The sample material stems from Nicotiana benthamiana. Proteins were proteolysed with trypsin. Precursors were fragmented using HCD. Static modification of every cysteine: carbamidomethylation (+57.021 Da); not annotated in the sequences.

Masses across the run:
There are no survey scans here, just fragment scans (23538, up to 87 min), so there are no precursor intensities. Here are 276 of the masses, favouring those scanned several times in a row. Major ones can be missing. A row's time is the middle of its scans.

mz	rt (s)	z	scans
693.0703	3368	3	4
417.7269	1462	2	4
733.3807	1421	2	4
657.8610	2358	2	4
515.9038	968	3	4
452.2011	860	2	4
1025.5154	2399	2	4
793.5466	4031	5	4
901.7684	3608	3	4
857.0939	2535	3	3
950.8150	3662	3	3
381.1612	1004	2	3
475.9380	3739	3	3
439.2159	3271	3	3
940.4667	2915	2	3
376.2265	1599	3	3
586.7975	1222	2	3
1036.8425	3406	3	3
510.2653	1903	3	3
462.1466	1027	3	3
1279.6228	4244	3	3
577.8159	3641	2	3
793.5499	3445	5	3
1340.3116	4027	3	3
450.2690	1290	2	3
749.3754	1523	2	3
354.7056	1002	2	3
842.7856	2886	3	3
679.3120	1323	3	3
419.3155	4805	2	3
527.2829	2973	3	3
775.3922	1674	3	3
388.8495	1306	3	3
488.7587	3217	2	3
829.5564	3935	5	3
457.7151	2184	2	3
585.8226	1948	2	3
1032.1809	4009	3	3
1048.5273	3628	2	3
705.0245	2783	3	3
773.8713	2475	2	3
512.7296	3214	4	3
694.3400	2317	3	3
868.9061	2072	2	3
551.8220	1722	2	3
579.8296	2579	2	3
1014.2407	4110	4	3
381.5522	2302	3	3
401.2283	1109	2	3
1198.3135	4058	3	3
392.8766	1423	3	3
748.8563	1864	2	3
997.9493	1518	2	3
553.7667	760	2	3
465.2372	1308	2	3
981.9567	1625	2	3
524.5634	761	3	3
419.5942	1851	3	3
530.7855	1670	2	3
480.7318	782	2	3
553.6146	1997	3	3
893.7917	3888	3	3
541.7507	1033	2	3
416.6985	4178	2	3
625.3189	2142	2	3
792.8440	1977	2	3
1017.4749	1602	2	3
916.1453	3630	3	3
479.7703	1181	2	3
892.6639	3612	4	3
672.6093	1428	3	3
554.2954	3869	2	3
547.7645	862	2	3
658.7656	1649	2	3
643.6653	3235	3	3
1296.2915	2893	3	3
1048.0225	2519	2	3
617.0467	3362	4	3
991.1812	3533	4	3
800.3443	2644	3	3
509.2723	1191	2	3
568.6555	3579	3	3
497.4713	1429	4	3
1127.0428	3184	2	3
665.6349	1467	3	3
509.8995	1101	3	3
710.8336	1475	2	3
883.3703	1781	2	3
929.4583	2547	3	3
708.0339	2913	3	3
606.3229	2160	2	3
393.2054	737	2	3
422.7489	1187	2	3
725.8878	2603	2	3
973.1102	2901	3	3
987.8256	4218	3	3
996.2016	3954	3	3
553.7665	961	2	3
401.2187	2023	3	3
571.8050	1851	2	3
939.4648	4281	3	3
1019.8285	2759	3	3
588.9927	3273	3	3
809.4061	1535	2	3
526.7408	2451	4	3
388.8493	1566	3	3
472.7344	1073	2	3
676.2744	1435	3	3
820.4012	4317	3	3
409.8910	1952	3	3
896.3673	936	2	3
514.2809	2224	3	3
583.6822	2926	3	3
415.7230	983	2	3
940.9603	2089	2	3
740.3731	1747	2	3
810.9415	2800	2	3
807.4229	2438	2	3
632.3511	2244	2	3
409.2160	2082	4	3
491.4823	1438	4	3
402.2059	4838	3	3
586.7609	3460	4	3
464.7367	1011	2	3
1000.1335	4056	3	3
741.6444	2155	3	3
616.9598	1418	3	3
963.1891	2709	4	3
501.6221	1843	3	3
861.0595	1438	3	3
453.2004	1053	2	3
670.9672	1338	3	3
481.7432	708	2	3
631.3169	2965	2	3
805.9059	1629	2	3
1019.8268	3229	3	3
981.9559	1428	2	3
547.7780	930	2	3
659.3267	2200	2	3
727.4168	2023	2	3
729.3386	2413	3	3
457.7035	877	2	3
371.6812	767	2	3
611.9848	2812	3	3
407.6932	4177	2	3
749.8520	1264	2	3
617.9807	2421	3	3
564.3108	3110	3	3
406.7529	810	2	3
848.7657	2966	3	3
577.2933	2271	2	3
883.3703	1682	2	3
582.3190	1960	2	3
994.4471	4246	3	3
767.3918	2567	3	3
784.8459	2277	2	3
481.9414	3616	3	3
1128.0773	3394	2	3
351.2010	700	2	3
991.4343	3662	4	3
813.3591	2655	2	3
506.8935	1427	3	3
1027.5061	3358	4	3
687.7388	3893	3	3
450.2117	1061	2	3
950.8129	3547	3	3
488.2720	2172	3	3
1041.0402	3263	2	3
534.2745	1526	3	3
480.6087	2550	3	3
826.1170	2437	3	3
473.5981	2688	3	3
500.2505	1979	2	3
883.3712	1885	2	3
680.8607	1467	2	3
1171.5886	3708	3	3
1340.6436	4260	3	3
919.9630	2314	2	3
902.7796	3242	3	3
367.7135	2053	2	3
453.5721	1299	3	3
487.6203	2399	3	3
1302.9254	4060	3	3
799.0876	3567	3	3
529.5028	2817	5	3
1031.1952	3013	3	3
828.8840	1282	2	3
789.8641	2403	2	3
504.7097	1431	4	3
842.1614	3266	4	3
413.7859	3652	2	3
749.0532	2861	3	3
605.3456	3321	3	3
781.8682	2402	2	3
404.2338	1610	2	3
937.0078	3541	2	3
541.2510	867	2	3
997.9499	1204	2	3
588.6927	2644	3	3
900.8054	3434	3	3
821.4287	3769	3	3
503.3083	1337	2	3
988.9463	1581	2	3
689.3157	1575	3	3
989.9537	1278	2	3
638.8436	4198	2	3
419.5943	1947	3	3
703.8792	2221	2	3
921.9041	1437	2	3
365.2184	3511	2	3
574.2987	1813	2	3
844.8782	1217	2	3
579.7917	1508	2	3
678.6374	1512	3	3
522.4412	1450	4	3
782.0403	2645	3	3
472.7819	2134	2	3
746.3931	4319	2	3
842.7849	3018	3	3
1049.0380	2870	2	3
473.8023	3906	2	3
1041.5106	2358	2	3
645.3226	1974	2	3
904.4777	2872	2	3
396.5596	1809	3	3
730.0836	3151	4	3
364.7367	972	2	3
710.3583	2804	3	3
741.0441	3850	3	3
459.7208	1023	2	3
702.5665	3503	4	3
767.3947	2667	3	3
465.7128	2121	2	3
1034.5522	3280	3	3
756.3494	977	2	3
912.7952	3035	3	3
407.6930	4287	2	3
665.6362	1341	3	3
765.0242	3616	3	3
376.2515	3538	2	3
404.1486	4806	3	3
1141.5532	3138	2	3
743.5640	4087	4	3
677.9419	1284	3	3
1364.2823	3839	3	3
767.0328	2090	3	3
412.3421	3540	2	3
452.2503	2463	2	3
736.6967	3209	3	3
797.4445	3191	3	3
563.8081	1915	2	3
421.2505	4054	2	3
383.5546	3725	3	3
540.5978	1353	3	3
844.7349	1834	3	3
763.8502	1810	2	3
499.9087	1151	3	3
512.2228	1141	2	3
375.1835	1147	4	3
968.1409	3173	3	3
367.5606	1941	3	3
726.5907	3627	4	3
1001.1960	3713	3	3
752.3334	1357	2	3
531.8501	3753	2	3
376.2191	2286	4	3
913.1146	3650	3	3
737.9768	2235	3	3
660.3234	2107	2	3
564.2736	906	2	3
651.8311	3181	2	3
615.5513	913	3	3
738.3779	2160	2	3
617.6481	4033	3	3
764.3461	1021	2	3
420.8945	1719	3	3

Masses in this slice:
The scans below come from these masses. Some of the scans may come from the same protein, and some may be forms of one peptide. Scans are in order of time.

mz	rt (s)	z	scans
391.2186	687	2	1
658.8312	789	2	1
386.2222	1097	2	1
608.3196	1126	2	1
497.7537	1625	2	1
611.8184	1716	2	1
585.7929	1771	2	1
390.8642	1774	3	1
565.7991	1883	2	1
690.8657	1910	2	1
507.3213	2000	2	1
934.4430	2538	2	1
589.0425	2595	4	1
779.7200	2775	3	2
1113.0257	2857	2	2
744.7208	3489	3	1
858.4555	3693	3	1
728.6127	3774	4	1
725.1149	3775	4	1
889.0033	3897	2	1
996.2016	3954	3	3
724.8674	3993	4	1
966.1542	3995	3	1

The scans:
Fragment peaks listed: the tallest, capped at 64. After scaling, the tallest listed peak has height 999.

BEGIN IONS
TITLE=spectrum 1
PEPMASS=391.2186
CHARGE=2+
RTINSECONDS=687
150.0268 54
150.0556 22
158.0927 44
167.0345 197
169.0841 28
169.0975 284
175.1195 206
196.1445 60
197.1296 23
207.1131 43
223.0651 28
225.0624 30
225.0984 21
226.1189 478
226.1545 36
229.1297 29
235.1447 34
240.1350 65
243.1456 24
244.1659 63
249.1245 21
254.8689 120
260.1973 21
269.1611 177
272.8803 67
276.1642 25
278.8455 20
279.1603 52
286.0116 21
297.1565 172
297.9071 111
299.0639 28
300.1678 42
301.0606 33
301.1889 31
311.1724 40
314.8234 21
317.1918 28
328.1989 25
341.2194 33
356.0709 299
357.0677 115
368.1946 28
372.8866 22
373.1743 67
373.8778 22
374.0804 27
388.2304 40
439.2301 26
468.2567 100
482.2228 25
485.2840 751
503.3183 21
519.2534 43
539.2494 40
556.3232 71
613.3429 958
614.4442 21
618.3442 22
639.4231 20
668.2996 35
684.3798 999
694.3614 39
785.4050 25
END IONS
Peptide: PAQPVNR (prob. 80%)
Annotated peaks: 158.09 y1-NH3 | 169.10 b2 | 175.12 y1 | 197.13 int. PV | 226.12 int. QP | 243.15 y4^2 | 269.16 a3 | 297.16 b3 | 311.17 int. PVN | 388.23 y3 | 439.23 int. QPVN | 468.26 y4-NH3 | 485.28 y4 | 613.34 y5 | 684.38 y6

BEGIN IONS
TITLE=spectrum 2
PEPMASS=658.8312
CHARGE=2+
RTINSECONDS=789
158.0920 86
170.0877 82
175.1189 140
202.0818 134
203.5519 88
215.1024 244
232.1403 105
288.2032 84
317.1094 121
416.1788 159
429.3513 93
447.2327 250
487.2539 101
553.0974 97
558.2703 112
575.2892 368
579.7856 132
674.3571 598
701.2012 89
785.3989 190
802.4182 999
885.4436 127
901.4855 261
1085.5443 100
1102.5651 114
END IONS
Peptide: VDSNVQVQSQGR (prob. 99%)
From: Eukaryotic translation initiation factor isoform 4G-1-like isoform X1 (LOC104244756, A0A1U7YH21, Nicotiana sylvestris)
Annotated peaks: 158.09 y1-NH3 | 175.12 y1 | 202.08 int. SN | 215.10 b2 | 232.14 y2 | 317.11 int. DSN | 416.18 b4 | 447.23 y4 | 575.29 y5 | 674.36 y6 | 802.42 y7 | 901.49 y8 | 1085.54 y10-NH3 | 1102.57 y10

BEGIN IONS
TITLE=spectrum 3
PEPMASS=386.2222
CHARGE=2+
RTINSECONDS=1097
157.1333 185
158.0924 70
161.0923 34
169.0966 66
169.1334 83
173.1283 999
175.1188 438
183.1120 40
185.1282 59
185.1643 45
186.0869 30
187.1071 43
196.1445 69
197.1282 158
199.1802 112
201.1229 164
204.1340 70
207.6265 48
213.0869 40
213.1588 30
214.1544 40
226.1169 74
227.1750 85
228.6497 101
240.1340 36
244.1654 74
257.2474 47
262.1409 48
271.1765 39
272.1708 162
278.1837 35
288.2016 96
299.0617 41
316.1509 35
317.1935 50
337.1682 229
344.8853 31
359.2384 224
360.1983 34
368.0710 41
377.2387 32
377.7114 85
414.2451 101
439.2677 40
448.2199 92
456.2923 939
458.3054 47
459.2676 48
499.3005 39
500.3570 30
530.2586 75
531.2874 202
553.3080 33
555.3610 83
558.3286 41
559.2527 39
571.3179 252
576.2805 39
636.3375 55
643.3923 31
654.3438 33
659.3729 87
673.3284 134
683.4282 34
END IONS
Peptide: SLDAPIR (prob. 15%) or SLDAPLR (prob. 15%) or SIDAPLR (prob. 15%) or SIDAPIR (prob. 15%)
The sequence fits with Ile and with Leu.
From: Uncharacterized acetyltransferase At3g50280-like (LOC104245151, A0A1U7Y7D7, Nicotiana sylvestris), if the peptide is right
Annotated peaks (first sequence): 158.09 y1-NH3 | 169.10 int. AP | 173.13 a2 | 175.12 y1 | 183.11 b2-H2O | 201.12 b2 | 228.65 y4^2 | 271.18 y2-NH3 | 288.20 y2 | 316.15 b3 | 377.71 p-NH3^2 | 439.27 y4-NH3 | 456.29 y4 | 553.31 y5-H2O | 571.32 y5

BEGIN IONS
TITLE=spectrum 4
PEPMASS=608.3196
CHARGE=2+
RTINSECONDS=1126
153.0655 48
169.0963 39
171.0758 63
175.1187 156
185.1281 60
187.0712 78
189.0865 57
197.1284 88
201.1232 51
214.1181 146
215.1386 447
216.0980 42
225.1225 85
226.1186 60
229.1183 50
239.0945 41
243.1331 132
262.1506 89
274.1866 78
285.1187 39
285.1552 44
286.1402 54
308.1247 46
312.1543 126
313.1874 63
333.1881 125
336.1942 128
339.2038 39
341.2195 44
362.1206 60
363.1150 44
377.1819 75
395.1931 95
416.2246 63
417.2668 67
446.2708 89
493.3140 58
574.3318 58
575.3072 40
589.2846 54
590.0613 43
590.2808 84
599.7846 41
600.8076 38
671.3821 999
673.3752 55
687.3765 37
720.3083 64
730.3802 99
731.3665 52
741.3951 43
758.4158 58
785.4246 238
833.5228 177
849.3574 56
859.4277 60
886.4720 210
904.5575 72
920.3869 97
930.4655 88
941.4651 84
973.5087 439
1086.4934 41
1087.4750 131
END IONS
Peptide: ELSTNPQLASR (prob. 99%)
From: a variant or close relative of Eukaryotic translation initiation factor isoform 4G-1-like isoform X1 (LOC104244756, A0A1U7YH21, Nicotiana sylvestris)
Annotated peaks: 171.08 int. ST-H2O | 175.12 y1 | 185.13 int. LA | 189.09 int. ST | 201.12 int. LS | 215.14 a2 | 216.10 int. TN | 225.12 b2-H2O | 226.12 int. PQ | 243.13 b2 | 262.15 y2 | 312.15 b3-H2O | 313.19 int. QLA | 333.19 y3 | 336.19 y6^2 | 339.20 int. PQL | 446.27 y4 | 574.33 y5 | 671.38 y6 | 785.42 y7 | 886.47 y8 | 973.51 y9

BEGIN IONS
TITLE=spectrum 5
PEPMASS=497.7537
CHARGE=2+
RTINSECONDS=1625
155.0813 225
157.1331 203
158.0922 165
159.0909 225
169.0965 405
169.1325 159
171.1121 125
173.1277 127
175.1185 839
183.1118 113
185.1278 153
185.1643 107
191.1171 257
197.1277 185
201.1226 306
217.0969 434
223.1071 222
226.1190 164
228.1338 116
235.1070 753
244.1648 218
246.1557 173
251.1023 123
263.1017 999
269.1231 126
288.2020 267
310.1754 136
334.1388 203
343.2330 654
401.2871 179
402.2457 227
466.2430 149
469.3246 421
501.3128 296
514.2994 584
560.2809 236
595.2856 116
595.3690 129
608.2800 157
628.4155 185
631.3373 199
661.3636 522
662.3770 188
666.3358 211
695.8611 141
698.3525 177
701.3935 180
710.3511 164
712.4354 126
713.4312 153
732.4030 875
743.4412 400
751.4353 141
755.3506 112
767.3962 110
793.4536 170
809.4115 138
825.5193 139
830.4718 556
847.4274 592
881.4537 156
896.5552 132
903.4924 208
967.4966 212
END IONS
Peptide: FDAFGNPVK (prob. 99%)
From: Ammonium transporter (LOC104219092, A0A1U7VIY3, Nicotiana sylvestris)
Annotated peaks: 235.11 a2 | 263.10 b2 | 269.12 int. GNP | 334.14 b3 | 343.23 y3 | 514.30 y5 | 661.36 y6 | 732.40 y7 | 847.43 y8
Likely co-fragmented peptide: YSDNLILR [z=2] - 175.12 y1 | 251.10 b2 | 288.20 y2 | 401.29 y3 | 628.42 y5 | 743.44 y6 | 830.47 y7

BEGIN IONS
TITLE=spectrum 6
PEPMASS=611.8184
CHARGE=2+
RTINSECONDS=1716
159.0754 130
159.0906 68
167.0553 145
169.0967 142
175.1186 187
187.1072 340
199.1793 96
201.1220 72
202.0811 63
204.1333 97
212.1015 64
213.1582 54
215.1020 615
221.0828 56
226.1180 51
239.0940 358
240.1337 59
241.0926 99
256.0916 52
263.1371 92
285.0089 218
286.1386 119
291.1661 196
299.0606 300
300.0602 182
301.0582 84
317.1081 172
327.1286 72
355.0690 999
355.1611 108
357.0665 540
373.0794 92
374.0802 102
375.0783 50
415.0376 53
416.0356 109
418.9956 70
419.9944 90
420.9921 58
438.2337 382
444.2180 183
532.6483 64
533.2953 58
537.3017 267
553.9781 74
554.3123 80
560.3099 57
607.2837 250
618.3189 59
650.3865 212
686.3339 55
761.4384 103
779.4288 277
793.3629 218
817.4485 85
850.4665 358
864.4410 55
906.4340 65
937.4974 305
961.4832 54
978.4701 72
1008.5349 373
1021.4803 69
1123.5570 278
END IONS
Peptide: VDASAEIVFSGK (prob. 99%)
From: Uncharacterized protein LOC104218509 (LOC104218509, A0A1U7VGW7, Nicotiana sylvestris)
Annotated peaks: 187.11 a2 | 204.13 y2 | 215.10 b2 | 286.14 b3 | 291.17 y3 | 355.16 b4-H2O | 438.23 y4 | 537.30 y5 | 650.39 y6 | 686.33 b7 | 779.43 y7 | 850.47 y8 | 937.50 y9 | 1008.53 y10 | 1123.56 y11

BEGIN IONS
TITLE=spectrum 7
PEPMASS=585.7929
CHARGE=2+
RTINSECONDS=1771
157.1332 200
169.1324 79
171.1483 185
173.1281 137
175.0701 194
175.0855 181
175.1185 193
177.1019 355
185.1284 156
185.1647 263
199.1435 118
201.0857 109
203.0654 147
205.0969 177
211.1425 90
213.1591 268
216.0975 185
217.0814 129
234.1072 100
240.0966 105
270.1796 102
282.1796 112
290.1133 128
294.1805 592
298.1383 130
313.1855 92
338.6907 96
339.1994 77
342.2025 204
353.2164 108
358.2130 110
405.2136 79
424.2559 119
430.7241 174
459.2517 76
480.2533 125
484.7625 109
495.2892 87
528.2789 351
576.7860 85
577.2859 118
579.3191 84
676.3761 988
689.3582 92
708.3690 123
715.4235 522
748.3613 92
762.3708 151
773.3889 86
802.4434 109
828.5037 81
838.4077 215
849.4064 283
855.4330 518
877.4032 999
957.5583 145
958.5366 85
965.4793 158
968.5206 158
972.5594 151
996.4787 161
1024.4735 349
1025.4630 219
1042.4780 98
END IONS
Peptide: DSIFREEFK (prob. 99%)
From: Glucan endo-1,3-beta-glucosidase (SP41A, P23432, Nicotiana tabacum)
Annotated peaks: 175.07 a2 | 203.07 b2 | 294.18 y2 | 298.14 b3-H2O | 405.21 y3-H2O | 484.76 y7^2 | 528.28 y8^2 | 576.79 p-H2O^2 | 577.29 p-H2O^2 isotope | 708.37 y5 | 748.36 b6 | 838.41 y6-NH3 | 849.41 a7 | 855.43 y6 | 877.40 b7 | 968.52 y7 | 996.48 a8 | 1024.47 b8

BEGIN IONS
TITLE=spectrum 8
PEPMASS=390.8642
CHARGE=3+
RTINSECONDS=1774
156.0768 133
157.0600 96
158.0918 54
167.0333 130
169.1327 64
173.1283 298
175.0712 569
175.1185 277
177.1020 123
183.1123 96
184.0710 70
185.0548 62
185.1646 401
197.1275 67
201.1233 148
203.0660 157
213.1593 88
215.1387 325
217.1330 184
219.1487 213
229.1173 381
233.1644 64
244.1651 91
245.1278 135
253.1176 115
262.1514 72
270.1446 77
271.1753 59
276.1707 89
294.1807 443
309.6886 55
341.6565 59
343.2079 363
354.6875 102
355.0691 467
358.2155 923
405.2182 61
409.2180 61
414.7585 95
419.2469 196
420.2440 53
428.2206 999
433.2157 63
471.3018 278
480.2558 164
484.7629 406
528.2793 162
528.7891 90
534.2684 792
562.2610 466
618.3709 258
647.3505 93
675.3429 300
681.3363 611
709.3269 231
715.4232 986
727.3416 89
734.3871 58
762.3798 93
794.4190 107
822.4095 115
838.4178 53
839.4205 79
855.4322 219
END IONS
The same neutral mass as scan 7, in a different charge state and at about the same time. The peaks in common include that scan's b2, y2, y6, y7^2 and y8^2.
Peptide: DSIFREEFK (prob. 99%)
From: Glucan endo-1,3-beta-glucosidase (SP41A, P23432, Nicotiana tabacum)
Annotated peaks: 175.07 a2 | 185.05 b2-H2O | 203.07 b2 | 276.17 y2-H2O | 294.18 y2 | 354.69 y5^2 | 428.22 y6^2 | 433.22 int. FRE | 484.76 y7^2 | 528.28 y8^2 | 562.26 int. FREE | 855.43 y6
Likely co-fragmented peptide: LVEIPFKPAR [z=3] - 175.12 y1 | 213.16 b2 | 343.21 y3 | 471.30 y4 | 618.37 y5 | 715.42 y6

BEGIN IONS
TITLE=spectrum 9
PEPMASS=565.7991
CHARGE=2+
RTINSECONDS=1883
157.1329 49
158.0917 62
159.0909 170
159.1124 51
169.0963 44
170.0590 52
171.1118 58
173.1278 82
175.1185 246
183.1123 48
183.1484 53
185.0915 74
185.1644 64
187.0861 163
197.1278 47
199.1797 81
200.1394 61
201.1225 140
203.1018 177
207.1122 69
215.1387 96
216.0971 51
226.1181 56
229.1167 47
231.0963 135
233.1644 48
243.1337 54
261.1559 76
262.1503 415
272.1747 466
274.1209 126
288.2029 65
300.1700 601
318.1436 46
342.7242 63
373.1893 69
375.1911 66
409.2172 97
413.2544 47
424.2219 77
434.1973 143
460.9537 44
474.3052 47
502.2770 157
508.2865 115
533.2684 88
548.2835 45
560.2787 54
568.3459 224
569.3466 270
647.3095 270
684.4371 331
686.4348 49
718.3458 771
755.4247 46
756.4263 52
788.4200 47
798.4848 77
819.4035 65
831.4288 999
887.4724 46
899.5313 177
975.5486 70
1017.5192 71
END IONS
Peptide: LWIANVGDSR (prob. 99%)
From: protein-serine/threonine phosphatase (LOC104248717, A0A1U7YGT2, Nicotiana sylvestris)
Annotated peaks: 158.09 y1-NH3 | 159.09 Imm-W | 175.12 y1 | 262.15 y2 | 272.17 a2 | 300.17 b2 | 413.25 b3 | 434.20 y4 | 533.27 y5 | 647.31 y6 | 718.35 y7 | 831.43 y8
Likely co-fragmented peptide: TETNPLSVLR [z=2] - 231.10 b2 | 288.20 y2 | 474.31 y4 | 684.44 y6 | 798.48 y7 | 899.53 y8

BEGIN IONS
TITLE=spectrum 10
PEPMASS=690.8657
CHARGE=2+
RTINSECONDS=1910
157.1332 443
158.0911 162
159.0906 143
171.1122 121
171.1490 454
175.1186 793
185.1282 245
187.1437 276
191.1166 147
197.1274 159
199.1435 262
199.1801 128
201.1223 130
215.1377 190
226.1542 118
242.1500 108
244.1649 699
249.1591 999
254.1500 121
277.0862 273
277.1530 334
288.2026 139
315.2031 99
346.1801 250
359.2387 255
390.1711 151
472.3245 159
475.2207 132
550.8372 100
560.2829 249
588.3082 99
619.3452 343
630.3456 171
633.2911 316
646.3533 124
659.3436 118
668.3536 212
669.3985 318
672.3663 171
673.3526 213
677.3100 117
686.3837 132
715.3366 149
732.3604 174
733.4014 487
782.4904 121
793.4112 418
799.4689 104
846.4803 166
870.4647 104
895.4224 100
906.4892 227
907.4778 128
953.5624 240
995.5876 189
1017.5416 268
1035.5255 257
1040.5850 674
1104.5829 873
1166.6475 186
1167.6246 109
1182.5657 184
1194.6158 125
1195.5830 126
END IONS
Peptide: LYSGNLNM[Oxidation]IALR (prob. 99%)
From: alanine--glyoxylate transaminase (LOC104228384, A0A1U7WGR1, Nicotiana sylvestris)
Annotated peaks: 158.09 y1-NH3 | 175.12 y1 | 249.16 a2 | 277.15 b2 | 288.20 y2 | 346.18 b3-H2O | 359.24 y3 | 472.32 y4 | 669.40 y6-CH4SO | 733.40 y6 | 782.49 y7-CH4SO | 846.48 y7 | 1017.54 y9 | 1040.59 y10-CH4SO | 1104.58 y10

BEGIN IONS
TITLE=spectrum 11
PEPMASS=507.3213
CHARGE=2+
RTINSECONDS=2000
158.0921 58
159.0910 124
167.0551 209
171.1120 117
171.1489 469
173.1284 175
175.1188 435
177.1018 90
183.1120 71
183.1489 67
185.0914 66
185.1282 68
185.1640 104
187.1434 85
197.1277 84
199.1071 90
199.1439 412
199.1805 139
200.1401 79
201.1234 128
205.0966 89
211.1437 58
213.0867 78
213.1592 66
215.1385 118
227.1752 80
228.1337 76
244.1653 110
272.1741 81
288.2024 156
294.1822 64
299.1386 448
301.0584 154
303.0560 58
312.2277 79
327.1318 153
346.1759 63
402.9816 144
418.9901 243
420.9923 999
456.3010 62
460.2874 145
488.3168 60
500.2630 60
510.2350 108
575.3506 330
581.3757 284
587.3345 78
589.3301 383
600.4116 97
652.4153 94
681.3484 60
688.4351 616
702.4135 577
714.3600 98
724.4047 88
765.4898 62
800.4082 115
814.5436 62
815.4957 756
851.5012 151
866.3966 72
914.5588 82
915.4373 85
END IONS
Peptide: VVILETLAR (prob. 99%)
From: Sister chromatid cohesion protein PDS5 homolog B isoform X1 (LOC104231552, A0A1U7WZM7, Nicotiana sylvestris)
Annotated peaks: 158.09 y1-NH3 | 171.15 a2 | 175.12 y1 | 199.14 b2 | 312.23 b3 | 460.29 y4 | 589.33 y5 | 702.41 y6 | 815.50 y7 | 914.56 y8

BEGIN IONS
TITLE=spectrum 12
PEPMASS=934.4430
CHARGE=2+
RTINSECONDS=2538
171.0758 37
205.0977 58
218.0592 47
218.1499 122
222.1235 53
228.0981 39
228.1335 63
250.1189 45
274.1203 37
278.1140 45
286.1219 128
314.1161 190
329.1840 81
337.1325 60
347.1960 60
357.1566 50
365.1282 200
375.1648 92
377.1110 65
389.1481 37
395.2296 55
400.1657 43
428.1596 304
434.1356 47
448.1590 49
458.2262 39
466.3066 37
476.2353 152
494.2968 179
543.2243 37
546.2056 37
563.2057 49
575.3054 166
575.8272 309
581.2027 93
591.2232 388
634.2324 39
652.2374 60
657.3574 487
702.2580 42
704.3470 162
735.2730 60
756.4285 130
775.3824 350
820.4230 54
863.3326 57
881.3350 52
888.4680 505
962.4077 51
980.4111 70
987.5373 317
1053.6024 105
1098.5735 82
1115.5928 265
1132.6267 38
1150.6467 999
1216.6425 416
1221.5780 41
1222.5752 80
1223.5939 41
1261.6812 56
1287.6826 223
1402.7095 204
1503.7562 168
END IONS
Peptide: FGCTDATQVLAEVEEAK (prob. 99%)
From: Ribulose bisphosphate carboxylase small subunit, chloroplastic 1 (RBCS1, P69250, Nicotiana sylvestris) (or a close relative)
Annotated peaks: 205.10 b2 | 218.06 int. GC | 218.15 y2 | 228.13 int. QV | 329.18 y3-H2O | 337.13 a3 | 347.20 y3 | 365.13 b3 | 377.11 int. CTD | 434.14 int. GCTD | 458.23 y4-H2O | 476.24 y4 | 575.31 y5 | 581.20 b5 | 634.23 b6-H2O | 652.24 b6 | 704.35 y6 | 735.27 b7-H2O | 775.38 y7 | 863.33 b8-H2O | 888.47 y8 | 962.41 b9-H2O | 980.41 b9 | 987.54 y9 | 1098.57 y10-NH3 | 1115.59 y10 | 1216.64 y11 | 1287.68 y12 | 1402.71 y13 | 1503.76 y14

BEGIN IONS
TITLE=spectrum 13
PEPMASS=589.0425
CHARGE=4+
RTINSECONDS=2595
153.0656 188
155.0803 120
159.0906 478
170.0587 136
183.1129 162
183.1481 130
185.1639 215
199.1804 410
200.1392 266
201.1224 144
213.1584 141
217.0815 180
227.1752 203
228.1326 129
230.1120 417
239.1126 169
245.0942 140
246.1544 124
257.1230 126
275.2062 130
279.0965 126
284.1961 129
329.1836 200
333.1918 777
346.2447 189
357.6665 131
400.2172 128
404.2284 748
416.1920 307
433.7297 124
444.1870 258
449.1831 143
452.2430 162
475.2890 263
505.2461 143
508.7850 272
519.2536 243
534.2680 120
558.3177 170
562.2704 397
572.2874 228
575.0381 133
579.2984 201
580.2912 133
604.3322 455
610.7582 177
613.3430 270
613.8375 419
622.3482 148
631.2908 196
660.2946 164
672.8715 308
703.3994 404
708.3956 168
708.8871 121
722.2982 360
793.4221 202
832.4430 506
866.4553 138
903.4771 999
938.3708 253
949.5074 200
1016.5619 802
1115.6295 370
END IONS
Peptide: LPM[Oxidation]FGCTDATQVLAEVEEAKK (prob. 99%)
From: Ribulose bisphosphate carboxylase small subunit, chloroplastic 1 (RBCS1, P69250, Nicotiana sylvestris) (or a close relative)
Annotated peaks: 183.15 a2 | 185.16 int. VL-CO | 200.14 int. AK | 213.16 int. VL | 217.08 int. TD | 228.13 int. QV | 230.11 int. TQ | 245.09 int. PM[Oxidation] | 275.21 y2 | 284.20 int. VLA | 329.18 int. TQV | 346.24 y3 | 400.22 int. ATQV | 449.18 int. PM[Oxidation]FG | 452.24 y8^2 | 475.29 y4 | 505.25 b4 | 508.79 y9^2 | 558.32 y10^2 | 562.27 b5 | 604.33 y5 | 613.34 y11-H2O^2 | 613.84 y11-NH3^2 | 622.35 y11^2 | 672.87 y12^2 | 703.40 y6 | 708.40 y13^2 | 722.30 b6 | 832.44 y7 | 903.48 y8 | 938.37 b8 | 1016.56 y9 | 1115.63 y10

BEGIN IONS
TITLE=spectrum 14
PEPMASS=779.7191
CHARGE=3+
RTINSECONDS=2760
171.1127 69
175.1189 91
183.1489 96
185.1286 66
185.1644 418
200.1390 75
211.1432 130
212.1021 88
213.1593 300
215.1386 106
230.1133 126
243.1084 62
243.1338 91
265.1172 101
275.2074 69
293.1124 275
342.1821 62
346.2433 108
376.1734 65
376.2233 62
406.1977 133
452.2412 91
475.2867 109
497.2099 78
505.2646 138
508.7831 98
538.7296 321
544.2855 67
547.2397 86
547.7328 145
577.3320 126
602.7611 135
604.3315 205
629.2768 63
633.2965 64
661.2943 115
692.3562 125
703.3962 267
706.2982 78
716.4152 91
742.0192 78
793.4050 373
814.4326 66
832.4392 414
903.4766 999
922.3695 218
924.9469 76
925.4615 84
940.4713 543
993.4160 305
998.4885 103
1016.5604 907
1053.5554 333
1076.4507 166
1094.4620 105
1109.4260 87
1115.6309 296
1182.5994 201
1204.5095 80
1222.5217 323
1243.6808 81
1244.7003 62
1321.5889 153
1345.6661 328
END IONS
Relative to scan 13, the neutral mass is about 16.01 Da lighter. Shared peaks include that scan's y5, y6, y7, y8, y8^2, y9, y9^2 and y10. Shifted by that mass: scan 13's b6 to 706.30, b8 to 922.37.
Peptide: LPMFGCTDATQVLAEVEEAKK (prob. 95%)
From: Ribulose bisphosphate carboxylase small subunit, chloroplastic 1 (RBCS1, P69250, Nicotiana sylvestris) (or a close relative)
Annotated peaks: 183.15 a2 | 185.13 int. LA | 185.16 int. VL-CO | 200.14 int. AK | 211.14 b2 | 212.10 int. TQ-H2O | 213.16 int. VL | 230.11 int. TQ | 275.21 y2 | 342.18 b3 | 346.24 y3 | 452.24 y8^2 | 475.29 y4 | 508.78 y9^2 | 604.33 y5 | 703.40 y6 | 706.30 b6 | 742.02 y20^3 | 814.43 y7-H2O | 832.44 y7 | 903.48 y8 | 922.37 b8 | 924.95 y17^2 | 993.42 b9 | 998.49 y18^2 | 1016.56 y9 | 1076.45 b10-H2O | 1094.46 b10 | 1115.63 y10 | 1204.51 b11-H2O | 1222.52 b11 | 1243.68 y11 | 1321.59 b12

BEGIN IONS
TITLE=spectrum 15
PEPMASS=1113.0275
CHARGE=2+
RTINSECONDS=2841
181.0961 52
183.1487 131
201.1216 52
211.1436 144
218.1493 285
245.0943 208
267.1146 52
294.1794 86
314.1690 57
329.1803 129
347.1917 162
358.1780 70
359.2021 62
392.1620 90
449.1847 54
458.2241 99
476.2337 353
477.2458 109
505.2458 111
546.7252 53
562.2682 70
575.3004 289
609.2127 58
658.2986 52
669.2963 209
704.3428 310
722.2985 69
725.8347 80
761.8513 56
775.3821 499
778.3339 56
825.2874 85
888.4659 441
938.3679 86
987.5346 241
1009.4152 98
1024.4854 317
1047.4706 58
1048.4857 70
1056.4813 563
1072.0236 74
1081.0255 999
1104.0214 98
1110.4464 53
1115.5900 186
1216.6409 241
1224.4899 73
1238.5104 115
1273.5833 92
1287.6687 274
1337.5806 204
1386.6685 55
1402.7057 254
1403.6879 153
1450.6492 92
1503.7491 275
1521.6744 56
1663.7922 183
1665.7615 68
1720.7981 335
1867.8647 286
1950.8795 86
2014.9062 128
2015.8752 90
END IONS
Compared with scan 13, this peptide measures about 128.10 Da lighter. Recurring here: that scan's b4, b5, b6 and b8. Moved by the same mass: scan 13's y3 to 218.15 (y2 here), y4 to 347.19 (y3 here), y5 to 476.23 (y4 here), y6 to 575.30 (y5 here), y7 to 704.34 (y6 here).
Peptide: LPM[Oxidation]FGCTDATQVLAEVEEAK (prob. 99%)
From: Ribulose bisphosphate carboxylase small subunit, chloroplastic 1 (RBCS1, P69250, Nicotiana sylvestris) (or a close relative)
Annotated peaks: 183.15 a2 | 201.12 y2-NH3 | 211.14 b2 | 218.15 y2 | 245.09 int. PM[Oxidation] | 294.18 b3-CH4SO | 314.17 int. LAE | 329.18 y3-H2O | 347.19 y3 | 358.18 b3 | 392.16 int. PM[Oxidation]F | 449.18 int. PM[Oxidation]FG | 458.22 y4-H2O | 476.23 y4 | 505.25 b4 | 562.27 b5 | 575.30 y5 | 609.21 int. PM[Oxidation]FGC | 658.30 b6-CH4SO | 704.34 y6 | 722.30 b6 | 775.38 y7 | 888.47 y8 | 938.37 b8 | 987.53 y9 | 1009.42 b9 | 1024.49 y19-CH4SO^2 | 1047.47 y19-H2O^2 | 1056.48 y19^2 | 1081.03 p-CH4SO^2 | 1104.02 p-H2O^2 | 1110.45 b10 | 1115.59 y10 | 1216.64 y11 | 1238.51 b11 | 1273.58 b12-CH4SO | 1287.67 y12 | 1337.58 b12 | 1386.67 b13-CH4SO | 1402.71 y13 | 1503.75 y14 | 1663.79 y15 | 1720.80 y16 | 1867.86 y17 | 2014.91 y18

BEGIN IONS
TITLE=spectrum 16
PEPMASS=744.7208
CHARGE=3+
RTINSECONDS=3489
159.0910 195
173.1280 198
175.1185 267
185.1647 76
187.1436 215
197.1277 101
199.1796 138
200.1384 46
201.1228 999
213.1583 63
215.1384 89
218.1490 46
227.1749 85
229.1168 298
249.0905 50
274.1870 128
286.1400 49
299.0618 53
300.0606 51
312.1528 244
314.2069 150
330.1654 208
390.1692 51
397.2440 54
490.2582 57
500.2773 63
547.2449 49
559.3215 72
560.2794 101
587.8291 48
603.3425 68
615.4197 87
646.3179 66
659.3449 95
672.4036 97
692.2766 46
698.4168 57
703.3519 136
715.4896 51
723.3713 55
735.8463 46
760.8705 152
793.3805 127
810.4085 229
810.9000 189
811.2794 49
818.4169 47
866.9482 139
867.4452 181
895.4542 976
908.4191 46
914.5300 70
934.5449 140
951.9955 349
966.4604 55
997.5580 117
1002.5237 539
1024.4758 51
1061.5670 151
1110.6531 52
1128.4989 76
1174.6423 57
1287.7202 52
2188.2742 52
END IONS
Peptide: DITLGLVDLLRDDFVEQDR (prob. 75%)
Annotated peaks: 175.12 y1 | 185.16 int. LV-CO | 187.14 int. IT-CO | 197.13 int. IT-H2O | 199.18 int. LL-CO | 201.12 a2 | 213.16 int. LV | 215.14 int. IT | 227.17 int. LL | 229.12 b2 | 312.15 b3-H2O | 330.17 b3 | 500.28 b5 | 547.24 y4 | 646.32 y5 | 703.35 y11^2 | 760.87 y12^2 | 793.38 y6 | 810.41 y13^2 | 866.95 y14^2 | 867.45 y14^2 isotope | 895.45 y15^2 | 908.42 y7 | 952.00 y16^2 | 1002.52 y17^2

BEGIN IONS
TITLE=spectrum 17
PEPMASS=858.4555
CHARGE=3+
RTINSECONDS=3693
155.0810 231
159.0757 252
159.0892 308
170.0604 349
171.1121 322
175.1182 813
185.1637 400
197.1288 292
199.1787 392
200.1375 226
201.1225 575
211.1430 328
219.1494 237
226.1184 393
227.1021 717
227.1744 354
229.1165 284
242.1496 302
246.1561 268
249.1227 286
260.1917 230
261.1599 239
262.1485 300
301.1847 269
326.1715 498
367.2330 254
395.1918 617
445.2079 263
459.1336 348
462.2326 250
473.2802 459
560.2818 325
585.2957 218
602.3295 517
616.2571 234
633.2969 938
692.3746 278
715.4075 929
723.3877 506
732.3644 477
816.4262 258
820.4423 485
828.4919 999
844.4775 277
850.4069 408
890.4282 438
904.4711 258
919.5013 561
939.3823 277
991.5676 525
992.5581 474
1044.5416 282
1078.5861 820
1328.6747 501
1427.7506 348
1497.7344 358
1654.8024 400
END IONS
Peptide: FVGGAFIGAVPEVSYSYLLENLAR at M+1 (prob. 99%)
From: Uncharacterized protein LOC104222188 (LOC104222188, A0A1U7VV09, Nicotiana sylvestris)
Annotated peaks: 175.12 y1 | 219.15 a2 | 242.15 int. IGA | 246.16 y2 | 326.17 int. VPE | 473.28 y4 | 585.30 y5-NH3 | 602.33 y5 | 692.37 b7 | 715.41 y6 | 820.44 b9 | 828.49 y7 | 919.50 b10 | 1078.59 y9 | 1328.67 y11 | 1427.75 y12

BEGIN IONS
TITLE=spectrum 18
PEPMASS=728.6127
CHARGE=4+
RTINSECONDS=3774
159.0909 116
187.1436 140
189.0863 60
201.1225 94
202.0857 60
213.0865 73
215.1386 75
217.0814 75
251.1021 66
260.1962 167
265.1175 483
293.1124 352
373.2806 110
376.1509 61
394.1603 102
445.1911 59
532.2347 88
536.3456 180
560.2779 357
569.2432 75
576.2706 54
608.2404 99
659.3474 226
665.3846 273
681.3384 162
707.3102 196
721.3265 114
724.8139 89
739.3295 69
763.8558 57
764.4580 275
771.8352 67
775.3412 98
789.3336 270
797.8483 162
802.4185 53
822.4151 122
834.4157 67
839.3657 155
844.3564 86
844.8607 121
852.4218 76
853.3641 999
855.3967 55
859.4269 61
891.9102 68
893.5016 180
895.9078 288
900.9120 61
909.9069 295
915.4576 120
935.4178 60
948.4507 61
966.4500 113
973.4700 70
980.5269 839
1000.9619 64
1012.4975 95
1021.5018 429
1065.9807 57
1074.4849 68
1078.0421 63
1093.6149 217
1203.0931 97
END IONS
Peptide: YETLSYLPDLSQEQLLSEVEYLLK, carrying a potassium ion in place of a proton (+37.956 Da) at an undetermined site (prob. 90%)
From: Ribulose bisphosphate carboxylase small subunit, chloroplastic 1 (RBCS1, P69250, Nicotiana sylvestris)
Annotated peaks: 187.14 y3^2 | 189.09 int. SE-CO | 201.12 int. LS | 213.09 int. PD | 215.14 int. TL | 217.08 int. SE | 251.10 int. SY | 260.20 y2 | 265.12 a2 | 293.11 b2 | 373.28 y3 | 376.15 b3-H2O | 394.16 b3 | 445.19 int. SEVE | 536.35 y4 | 576.27 b5-H2O | 665.38 y5 | 739.33 b6-H2O | 764.46 y6 | 852.42 b7-H2O | 893.50 y7 | 915.46 y15^2 | 980.53 y8 | 1012.50 y17-H2O^2 | 1021.50 y17^2 | 1078.04 y18^2 | 1093.61 y9 | 1203.09 y20^2

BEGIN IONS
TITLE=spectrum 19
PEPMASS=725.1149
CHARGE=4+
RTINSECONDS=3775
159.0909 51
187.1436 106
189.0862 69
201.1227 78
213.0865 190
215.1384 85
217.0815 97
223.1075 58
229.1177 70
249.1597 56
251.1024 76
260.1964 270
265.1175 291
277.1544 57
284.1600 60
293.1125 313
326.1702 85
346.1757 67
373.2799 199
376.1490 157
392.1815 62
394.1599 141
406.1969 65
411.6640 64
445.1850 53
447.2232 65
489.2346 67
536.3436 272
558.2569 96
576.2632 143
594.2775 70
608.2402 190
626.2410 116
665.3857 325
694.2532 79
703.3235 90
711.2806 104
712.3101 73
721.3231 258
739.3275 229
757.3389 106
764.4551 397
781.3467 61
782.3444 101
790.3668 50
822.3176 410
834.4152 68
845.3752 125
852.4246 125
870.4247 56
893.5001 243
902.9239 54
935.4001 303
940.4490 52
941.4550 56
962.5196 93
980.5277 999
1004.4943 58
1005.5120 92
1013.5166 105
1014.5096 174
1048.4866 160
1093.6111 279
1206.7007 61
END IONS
Against scan 18, this peptide measures about 13.99 Da lighter. The peaks in common include scan 18's y3, y3^2, y4, y5, y6, y7, y8 and y9. Moved by the same mass, divided by the ion's charge: that scan's y17^2 to 1014.51.
Peptide: YETLSYLPDLSQEQLLSEVEYLLK + an aluminium ion in place of three protons (+23.958 Da) (site open) (prob. 90%)
From: Ribulose bisphosphate carboxylase small subunit, chloroplastic 1 (RBCS1, P69250, Nicotiana sylvestris)
Annotated peaks: 187.14 y3^2 | 189.09 int. SE-CO | 201.12 int. LS | 215.14 int. TL | 217.08 int. SE | 223.11 int. SY-CO | 229.12 int. EV | 249.16 int. YL-CO | 251.10 int. SY | 260.20 y2 | 265.12 a2 | 277.15 int. YL | 293.11 b2 | 373.28 y3 | 376.15 b3-H2O | 392.18 int. VEY | 394.16 b3 | 406.20 int. EYL | 489.23 b4-H2O | 536.34 y4 | 576.26 b5-H2O | 594.28 b5 | 665.39 y5 | 739.33 b6-H2O | 757.34 b6 | 764.46 y6 | 870.42 b7 | 893.50 y7 | 962.52 y8-H2O | 980.53 y8 | 1014.51 y17^2 | 1093.61 y9 | 1206.70 y10

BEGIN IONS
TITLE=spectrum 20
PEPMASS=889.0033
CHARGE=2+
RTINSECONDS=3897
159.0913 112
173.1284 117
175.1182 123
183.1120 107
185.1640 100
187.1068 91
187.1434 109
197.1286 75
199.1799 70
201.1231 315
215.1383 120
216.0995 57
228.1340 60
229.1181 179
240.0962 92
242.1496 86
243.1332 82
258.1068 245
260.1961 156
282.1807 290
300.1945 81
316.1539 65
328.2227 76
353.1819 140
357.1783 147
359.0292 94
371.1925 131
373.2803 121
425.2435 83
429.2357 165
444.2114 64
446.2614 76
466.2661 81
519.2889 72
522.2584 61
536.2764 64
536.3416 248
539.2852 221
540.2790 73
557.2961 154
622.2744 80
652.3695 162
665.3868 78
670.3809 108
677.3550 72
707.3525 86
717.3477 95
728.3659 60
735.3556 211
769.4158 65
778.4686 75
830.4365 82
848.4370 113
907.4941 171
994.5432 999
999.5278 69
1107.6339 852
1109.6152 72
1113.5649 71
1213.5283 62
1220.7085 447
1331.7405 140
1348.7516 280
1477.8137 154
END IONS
Peptide: LSVEQLLSEIEYLLK (prob. 99%)
From: a variant or close relative of Ribulose bisphosphate carboxylase small subunit, chloroplastic 1 (RBCS1, P69250, Nicotiana sylvestris)
Annotated peaks: 173.13 a2 | 183.11 b2-H2O | 187.11 int. SV | 201.12 b2 | 215.14 int. EI-CO | 229.12 int. VE | 240.10 int. EQ-H2O | 242.15 int. QL | 243.13 int. EI | 258.11 int. EQ | 260.20 y2 | 282.18 b3-H2O | 300.19 b3 | 353.18 int. EQL-H2O | 357.18 int. VEQ | 371.19 int. EQL | 373.28 y3 | 429.24 b4 | 444.21 int. SVEQ | 536.34 y4 | 539.29 b5-H2O | 557.30 b5 | 652.37 b6-H2O | 665.39 y5 | 670.38 b6 | 778.47 y6 | 994.54 y8 | 999.53 b9 | 1107.63 y9 | 1220.71 y10 | 1331.74 y11-NH3 | 1348.75 y11 | 1477.81 y12

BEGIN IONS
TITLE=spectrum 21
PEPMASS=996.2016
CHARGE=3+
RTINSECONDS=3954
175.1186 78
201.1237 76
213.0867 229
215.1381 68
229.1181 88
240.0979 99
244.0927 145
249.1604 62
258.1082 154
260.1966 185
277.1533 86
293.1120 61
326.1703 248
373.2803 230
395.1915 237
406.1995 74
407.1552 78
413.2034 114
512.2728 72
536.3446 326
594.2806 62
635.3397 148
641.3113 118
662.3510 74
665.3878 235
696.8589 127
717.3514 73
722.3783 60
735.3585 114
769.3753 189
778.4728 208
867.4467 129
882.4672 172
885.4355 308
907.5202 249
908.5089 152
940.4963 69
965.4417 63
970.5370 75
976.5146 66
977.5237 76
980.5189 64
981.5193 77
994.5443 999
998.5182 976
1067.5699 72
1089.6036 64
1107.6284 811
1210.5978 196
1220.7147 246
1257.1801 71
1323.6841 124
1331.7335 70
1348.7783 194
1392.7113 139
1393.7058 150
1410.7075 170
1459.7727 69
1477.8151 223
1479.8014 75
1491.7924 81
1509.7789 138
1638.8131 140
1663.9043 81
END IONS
Relative to scan 20, this peptide measures about 1209.59 Da heavier. The peaks in common include that scan's y4, y5, y6, y8, y9, y10, y11 and y12. Moved by the same mass: scan 20's b2 to 1410.71 (b12 here), b3 to 1509.78 (b13 here), b4 to 1638.81 (b14 here).
Peptide: KYETLSYLPDLSVEQLLSEIEYLLK (prob. 99%)
From: a variant or close relative of Ribulose bisphosphate carboxylase small subunit, chloroplastic 1 (RBCS1, P69250, Nicotiana sylvestris)
Annotated peaks: 201.12 int. LS | 213.09 int. PD | 215.14 int. TL | 229.12 int. DL | 240.10 int. EQ-H2O | 249.16 int. YL-CO | 258.11 int. EQ | 260.20 y2 | 277.15 int. YL | 293.11 int. YE | 326.17 int. LPD | 373.28 y3 | 406.20 int. IEY | 413.20 int. PDLS | 512.27 int. PDLSV | 536.34 y4 | 635.34 b5 | 641.31 int. PDLSVE | 662.35 b11^2 | 665.39 y5 | 696.86 b12-H2O^2 | 722.38 b6 | 778.47 y6 | 885.44 b7 | 907.52 y7 | 940.50 b16^2 | 977.52 y8-NH3 | 994.54 y8 | 998.52 b8 | 1107.63 y9 | 1210.60 b10 | 1220.71 y10 | 1323.68 b11 | 1331.73 y11-NH3 | 1348.78 y11 | 1392.71 b12-H2O | 1393.71 b12-H2O isotope | 1410.71 b12 | 1477.82 y12 | 1509.78 b13 | 1638.81 b14 | 1663.90 y14

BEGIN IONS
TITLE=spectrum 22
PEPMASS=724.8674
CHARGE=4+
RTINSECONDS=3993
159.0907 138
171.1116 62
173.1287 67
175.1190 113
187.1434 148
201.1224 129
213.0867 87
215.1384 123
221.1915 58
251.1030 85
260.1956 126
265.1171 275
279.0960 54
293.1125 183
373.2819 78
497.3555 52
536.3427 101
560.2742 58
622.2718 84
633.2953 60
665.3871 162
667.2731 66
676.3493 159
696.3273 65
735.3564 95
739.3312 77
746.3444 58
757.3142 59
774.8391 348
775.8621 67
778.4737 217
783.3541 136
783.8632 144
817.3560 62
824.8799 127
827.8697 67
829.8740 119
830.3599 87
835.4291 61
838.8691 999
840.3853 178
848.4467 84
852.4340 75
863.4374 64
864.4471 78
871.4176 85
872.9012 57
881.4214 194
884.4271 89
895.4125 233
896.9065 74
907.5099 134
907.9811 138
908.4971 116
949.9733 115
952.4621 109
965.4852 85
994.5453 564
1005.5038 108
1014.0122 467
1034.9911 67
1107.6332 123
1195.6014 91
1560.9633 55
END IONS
Against scan 21, this peptide measures about 90.14 Da lighter. Recurring here: scan 21's y2, y3, y4, y5, y6, y7, y8 and y9.
Peptide: YETLSYLPDLSVEQLLSEIEYLLK with a calcium ion in place of two protons (+37.947 Da); the site is not settled (prob. 90%)
From: a variant or close relative of Ribulose bisphosphate carboxylase small subunit, chloroplastic 1 (RBCS1, P69250, Nicotiana sylvestris)
Annotated peaks: 187.14 y3^2 | 260.20 y2 | 265.12 a2 | 293.11 b2 | 373.28 y3 | 536.34 y4 | 665.39 y5 | 739.33 b6-H2O | 778.47 y6 | 907.51 y7 | 907.98 y15^2 | 965.49 y16^2 | 994.55 y8 | 1005.50 y17-NH3^2 | 1014.01 y17^2 | 1107.63 y9 | 1195.60 b10

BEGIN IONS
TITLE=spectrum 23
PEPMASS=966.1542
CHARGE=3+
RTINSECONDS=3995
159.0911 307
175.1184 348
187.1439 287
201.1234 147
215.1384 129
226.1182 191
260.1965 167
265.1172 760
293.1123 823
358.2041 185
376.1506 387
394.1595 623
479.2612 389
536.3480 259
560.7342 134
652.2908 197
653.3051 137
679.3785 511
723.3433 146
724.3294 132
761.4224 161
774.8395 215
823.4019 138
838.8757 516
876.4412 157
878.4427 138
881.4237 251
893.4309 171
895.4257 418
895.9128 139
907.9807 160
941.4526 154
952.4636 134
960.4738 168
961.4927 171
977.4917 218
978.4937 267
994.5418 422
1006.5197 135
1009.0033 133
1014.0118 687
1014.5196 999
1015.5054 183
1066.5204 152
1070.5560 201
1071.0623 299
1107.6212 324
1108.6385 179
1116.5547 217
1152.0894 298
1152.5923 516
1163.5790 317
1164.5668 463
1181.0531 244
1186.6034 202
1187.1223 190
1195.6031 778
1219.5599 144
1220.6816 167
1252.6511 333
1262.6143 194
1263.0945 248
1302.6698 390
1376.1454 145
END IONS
The same neutral mass as scan 22, at another charge and at about the same time. A modification may sit on another residue here, which would move the fragments between the two sites. Recurring here: that scan's b2, y2, y3^2, y4, y8, y9, y15^2 and y17^2.
Peptide: YETLSYLPDLSVEQLLSEIEYLLK + a potassium ion in place of a proton (+37.956 Da) (site open) (prob. 90%)
From: a variant or close relative of Ribulose bisphosphate carboxylase small subunit, chloroplastic 1 (RBCS1, P69250, Nicotiana sylvestris)
Annotated peaks: 187.14 y3^2 | 260.20 y2 | 265.12 a2 | 293.11 b2 | 376.15 b3-H2O | 394.16 b3 | 536.35 y4 | 907.98 y15^2 | 960.47 p-NH3^3 | 994.54 y8 | 1014.01 y17^2 | 1014.52 y17^2 isotope | 1070.56 y18^2 | 1071.06 y18^2 isotope | 1107.62 y9 | 1152.09 y19^2 | 1152.59 y19^2 isotope | 1186.60 y20-H2O^2 | 1302.67 y22^2

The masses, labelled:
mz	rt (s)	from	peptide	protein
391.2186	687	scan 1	PAQPVNR (uncertain)	-
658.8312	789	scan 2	VDSNVQVQSQGR	Eukaryotic translation initiation factor isoform 4G-1-like isoform X1 (A0A1U7YH21)
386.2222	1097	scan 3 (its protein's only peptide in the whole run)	SLDAPIR (only a guess)	Uncharacterized acetyltransferase At3g50280-like (A0A1U7Y7D7), if the peptide is right (rests on one peptide)
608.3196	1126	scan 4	ELSTNPQLASR	a variant or close relative of Eukaryotic translation initiation factor isoform 4G-1-like isoform X1 (A0A1U7YH21)
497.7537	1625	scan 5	FDAFGNPVK	Ammonium transporter (A0A1U7VIY3)
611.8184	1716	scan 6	VDASAEIVFSGK	Uncharacterized protein LOC104218509 (A0A1U7VGW7)
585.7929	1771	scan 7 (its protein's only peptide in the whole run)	DSIFREEFK	SP41A (rests on one peptide)
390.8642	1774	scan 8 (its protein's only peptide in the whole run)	DSIFREEFK	SP41A (rests on one peptide)
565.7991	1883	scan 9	LWIANVGDSR	protein-serine/threonine phosphatase (A0A1U7YGT2)
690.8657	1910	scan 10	LYSGNLNM[Oxidation]IALR	alanine--glyoxylate transaminase (A0A1U7WGR1)
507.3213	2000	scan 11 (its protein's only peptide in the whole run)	VVILETLAR	Sister chromatid cohesion protein PDS5 homolog B isoform X1 (A0A1U7WZM7) (rests on one peptide)
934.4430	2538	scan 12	FGCTDATQVLAEVEEAK	RBCS1 (or a close relative)
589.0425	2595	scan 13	LPM[Oxidation]FGCTDATQVLAEVEEAKK	RBCS1 (or a close relative)
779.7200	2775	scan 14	LPMFGCTDATQVLAEVEEAKK	RBCS1 (or a close relative)
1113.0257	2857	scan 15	LPM[Oxidation]FGCTDATQVLAEVEEAK	RBCS1 (or a close relative)
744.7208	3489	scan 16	DITLGLVDLLRDDFVEQDR (uncertain)	-
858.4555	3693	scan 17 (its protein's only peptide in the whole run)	FVGGAFIGAVPEVSYSYLLENLAR at M+1	Uncharacterized protein LOC104222188 (A0A1U7VV09) (rests on one peptide)
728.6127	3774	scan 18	YETLSYLPDLSQEQLLSEVEYLLK + a potassium ion in place of a proton (+37.956 Da) (site open)	RBCS1
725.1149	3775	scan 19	YETLSYLPDLSQEQLLSEVEYLLK + an aluminium ion in place of three protons (+23.958 Da) (site open)	RBCS1
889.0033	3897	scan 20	LSVEQLLSEIEYLLK	a variant or close relative of RBCS1
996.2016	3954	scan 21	KYETLSYLPDLSVEQLLSEIEYLLK	a variant or close relative of RBCS1
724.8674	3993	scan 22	YETLSYLPDLSVEQLLSEIEYLLK with a calcium ion in place of two protons (+37.947 Da) (unlocalised)	a variant or close relative of RBCS1
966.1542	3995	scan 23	YETLSYLPDLSVEQLLSEIEYLLK and a potassium ion in place of a proton (+37.956 Da), position not fixed by the fragments	a variant or close relative of RBCS1

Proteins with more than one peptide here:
- Scans 2 and 4: 2 peptides of Eukaryotic translation initiation factor isoform 4G-1-like isoform X1 (LOC104244756, A0A1U7YH21, Nicotiana sylvestris) or of its close relatives.
- Scans 12, 13, 14, 15, 18, 19, 20, 21, 22 and 23: 7 peptides of Ribulose bisphosphate carboxylase small subunit, chloroplastic 1 (RBCS1, P69250, Nicotiana sylvestris) or of its close relatives.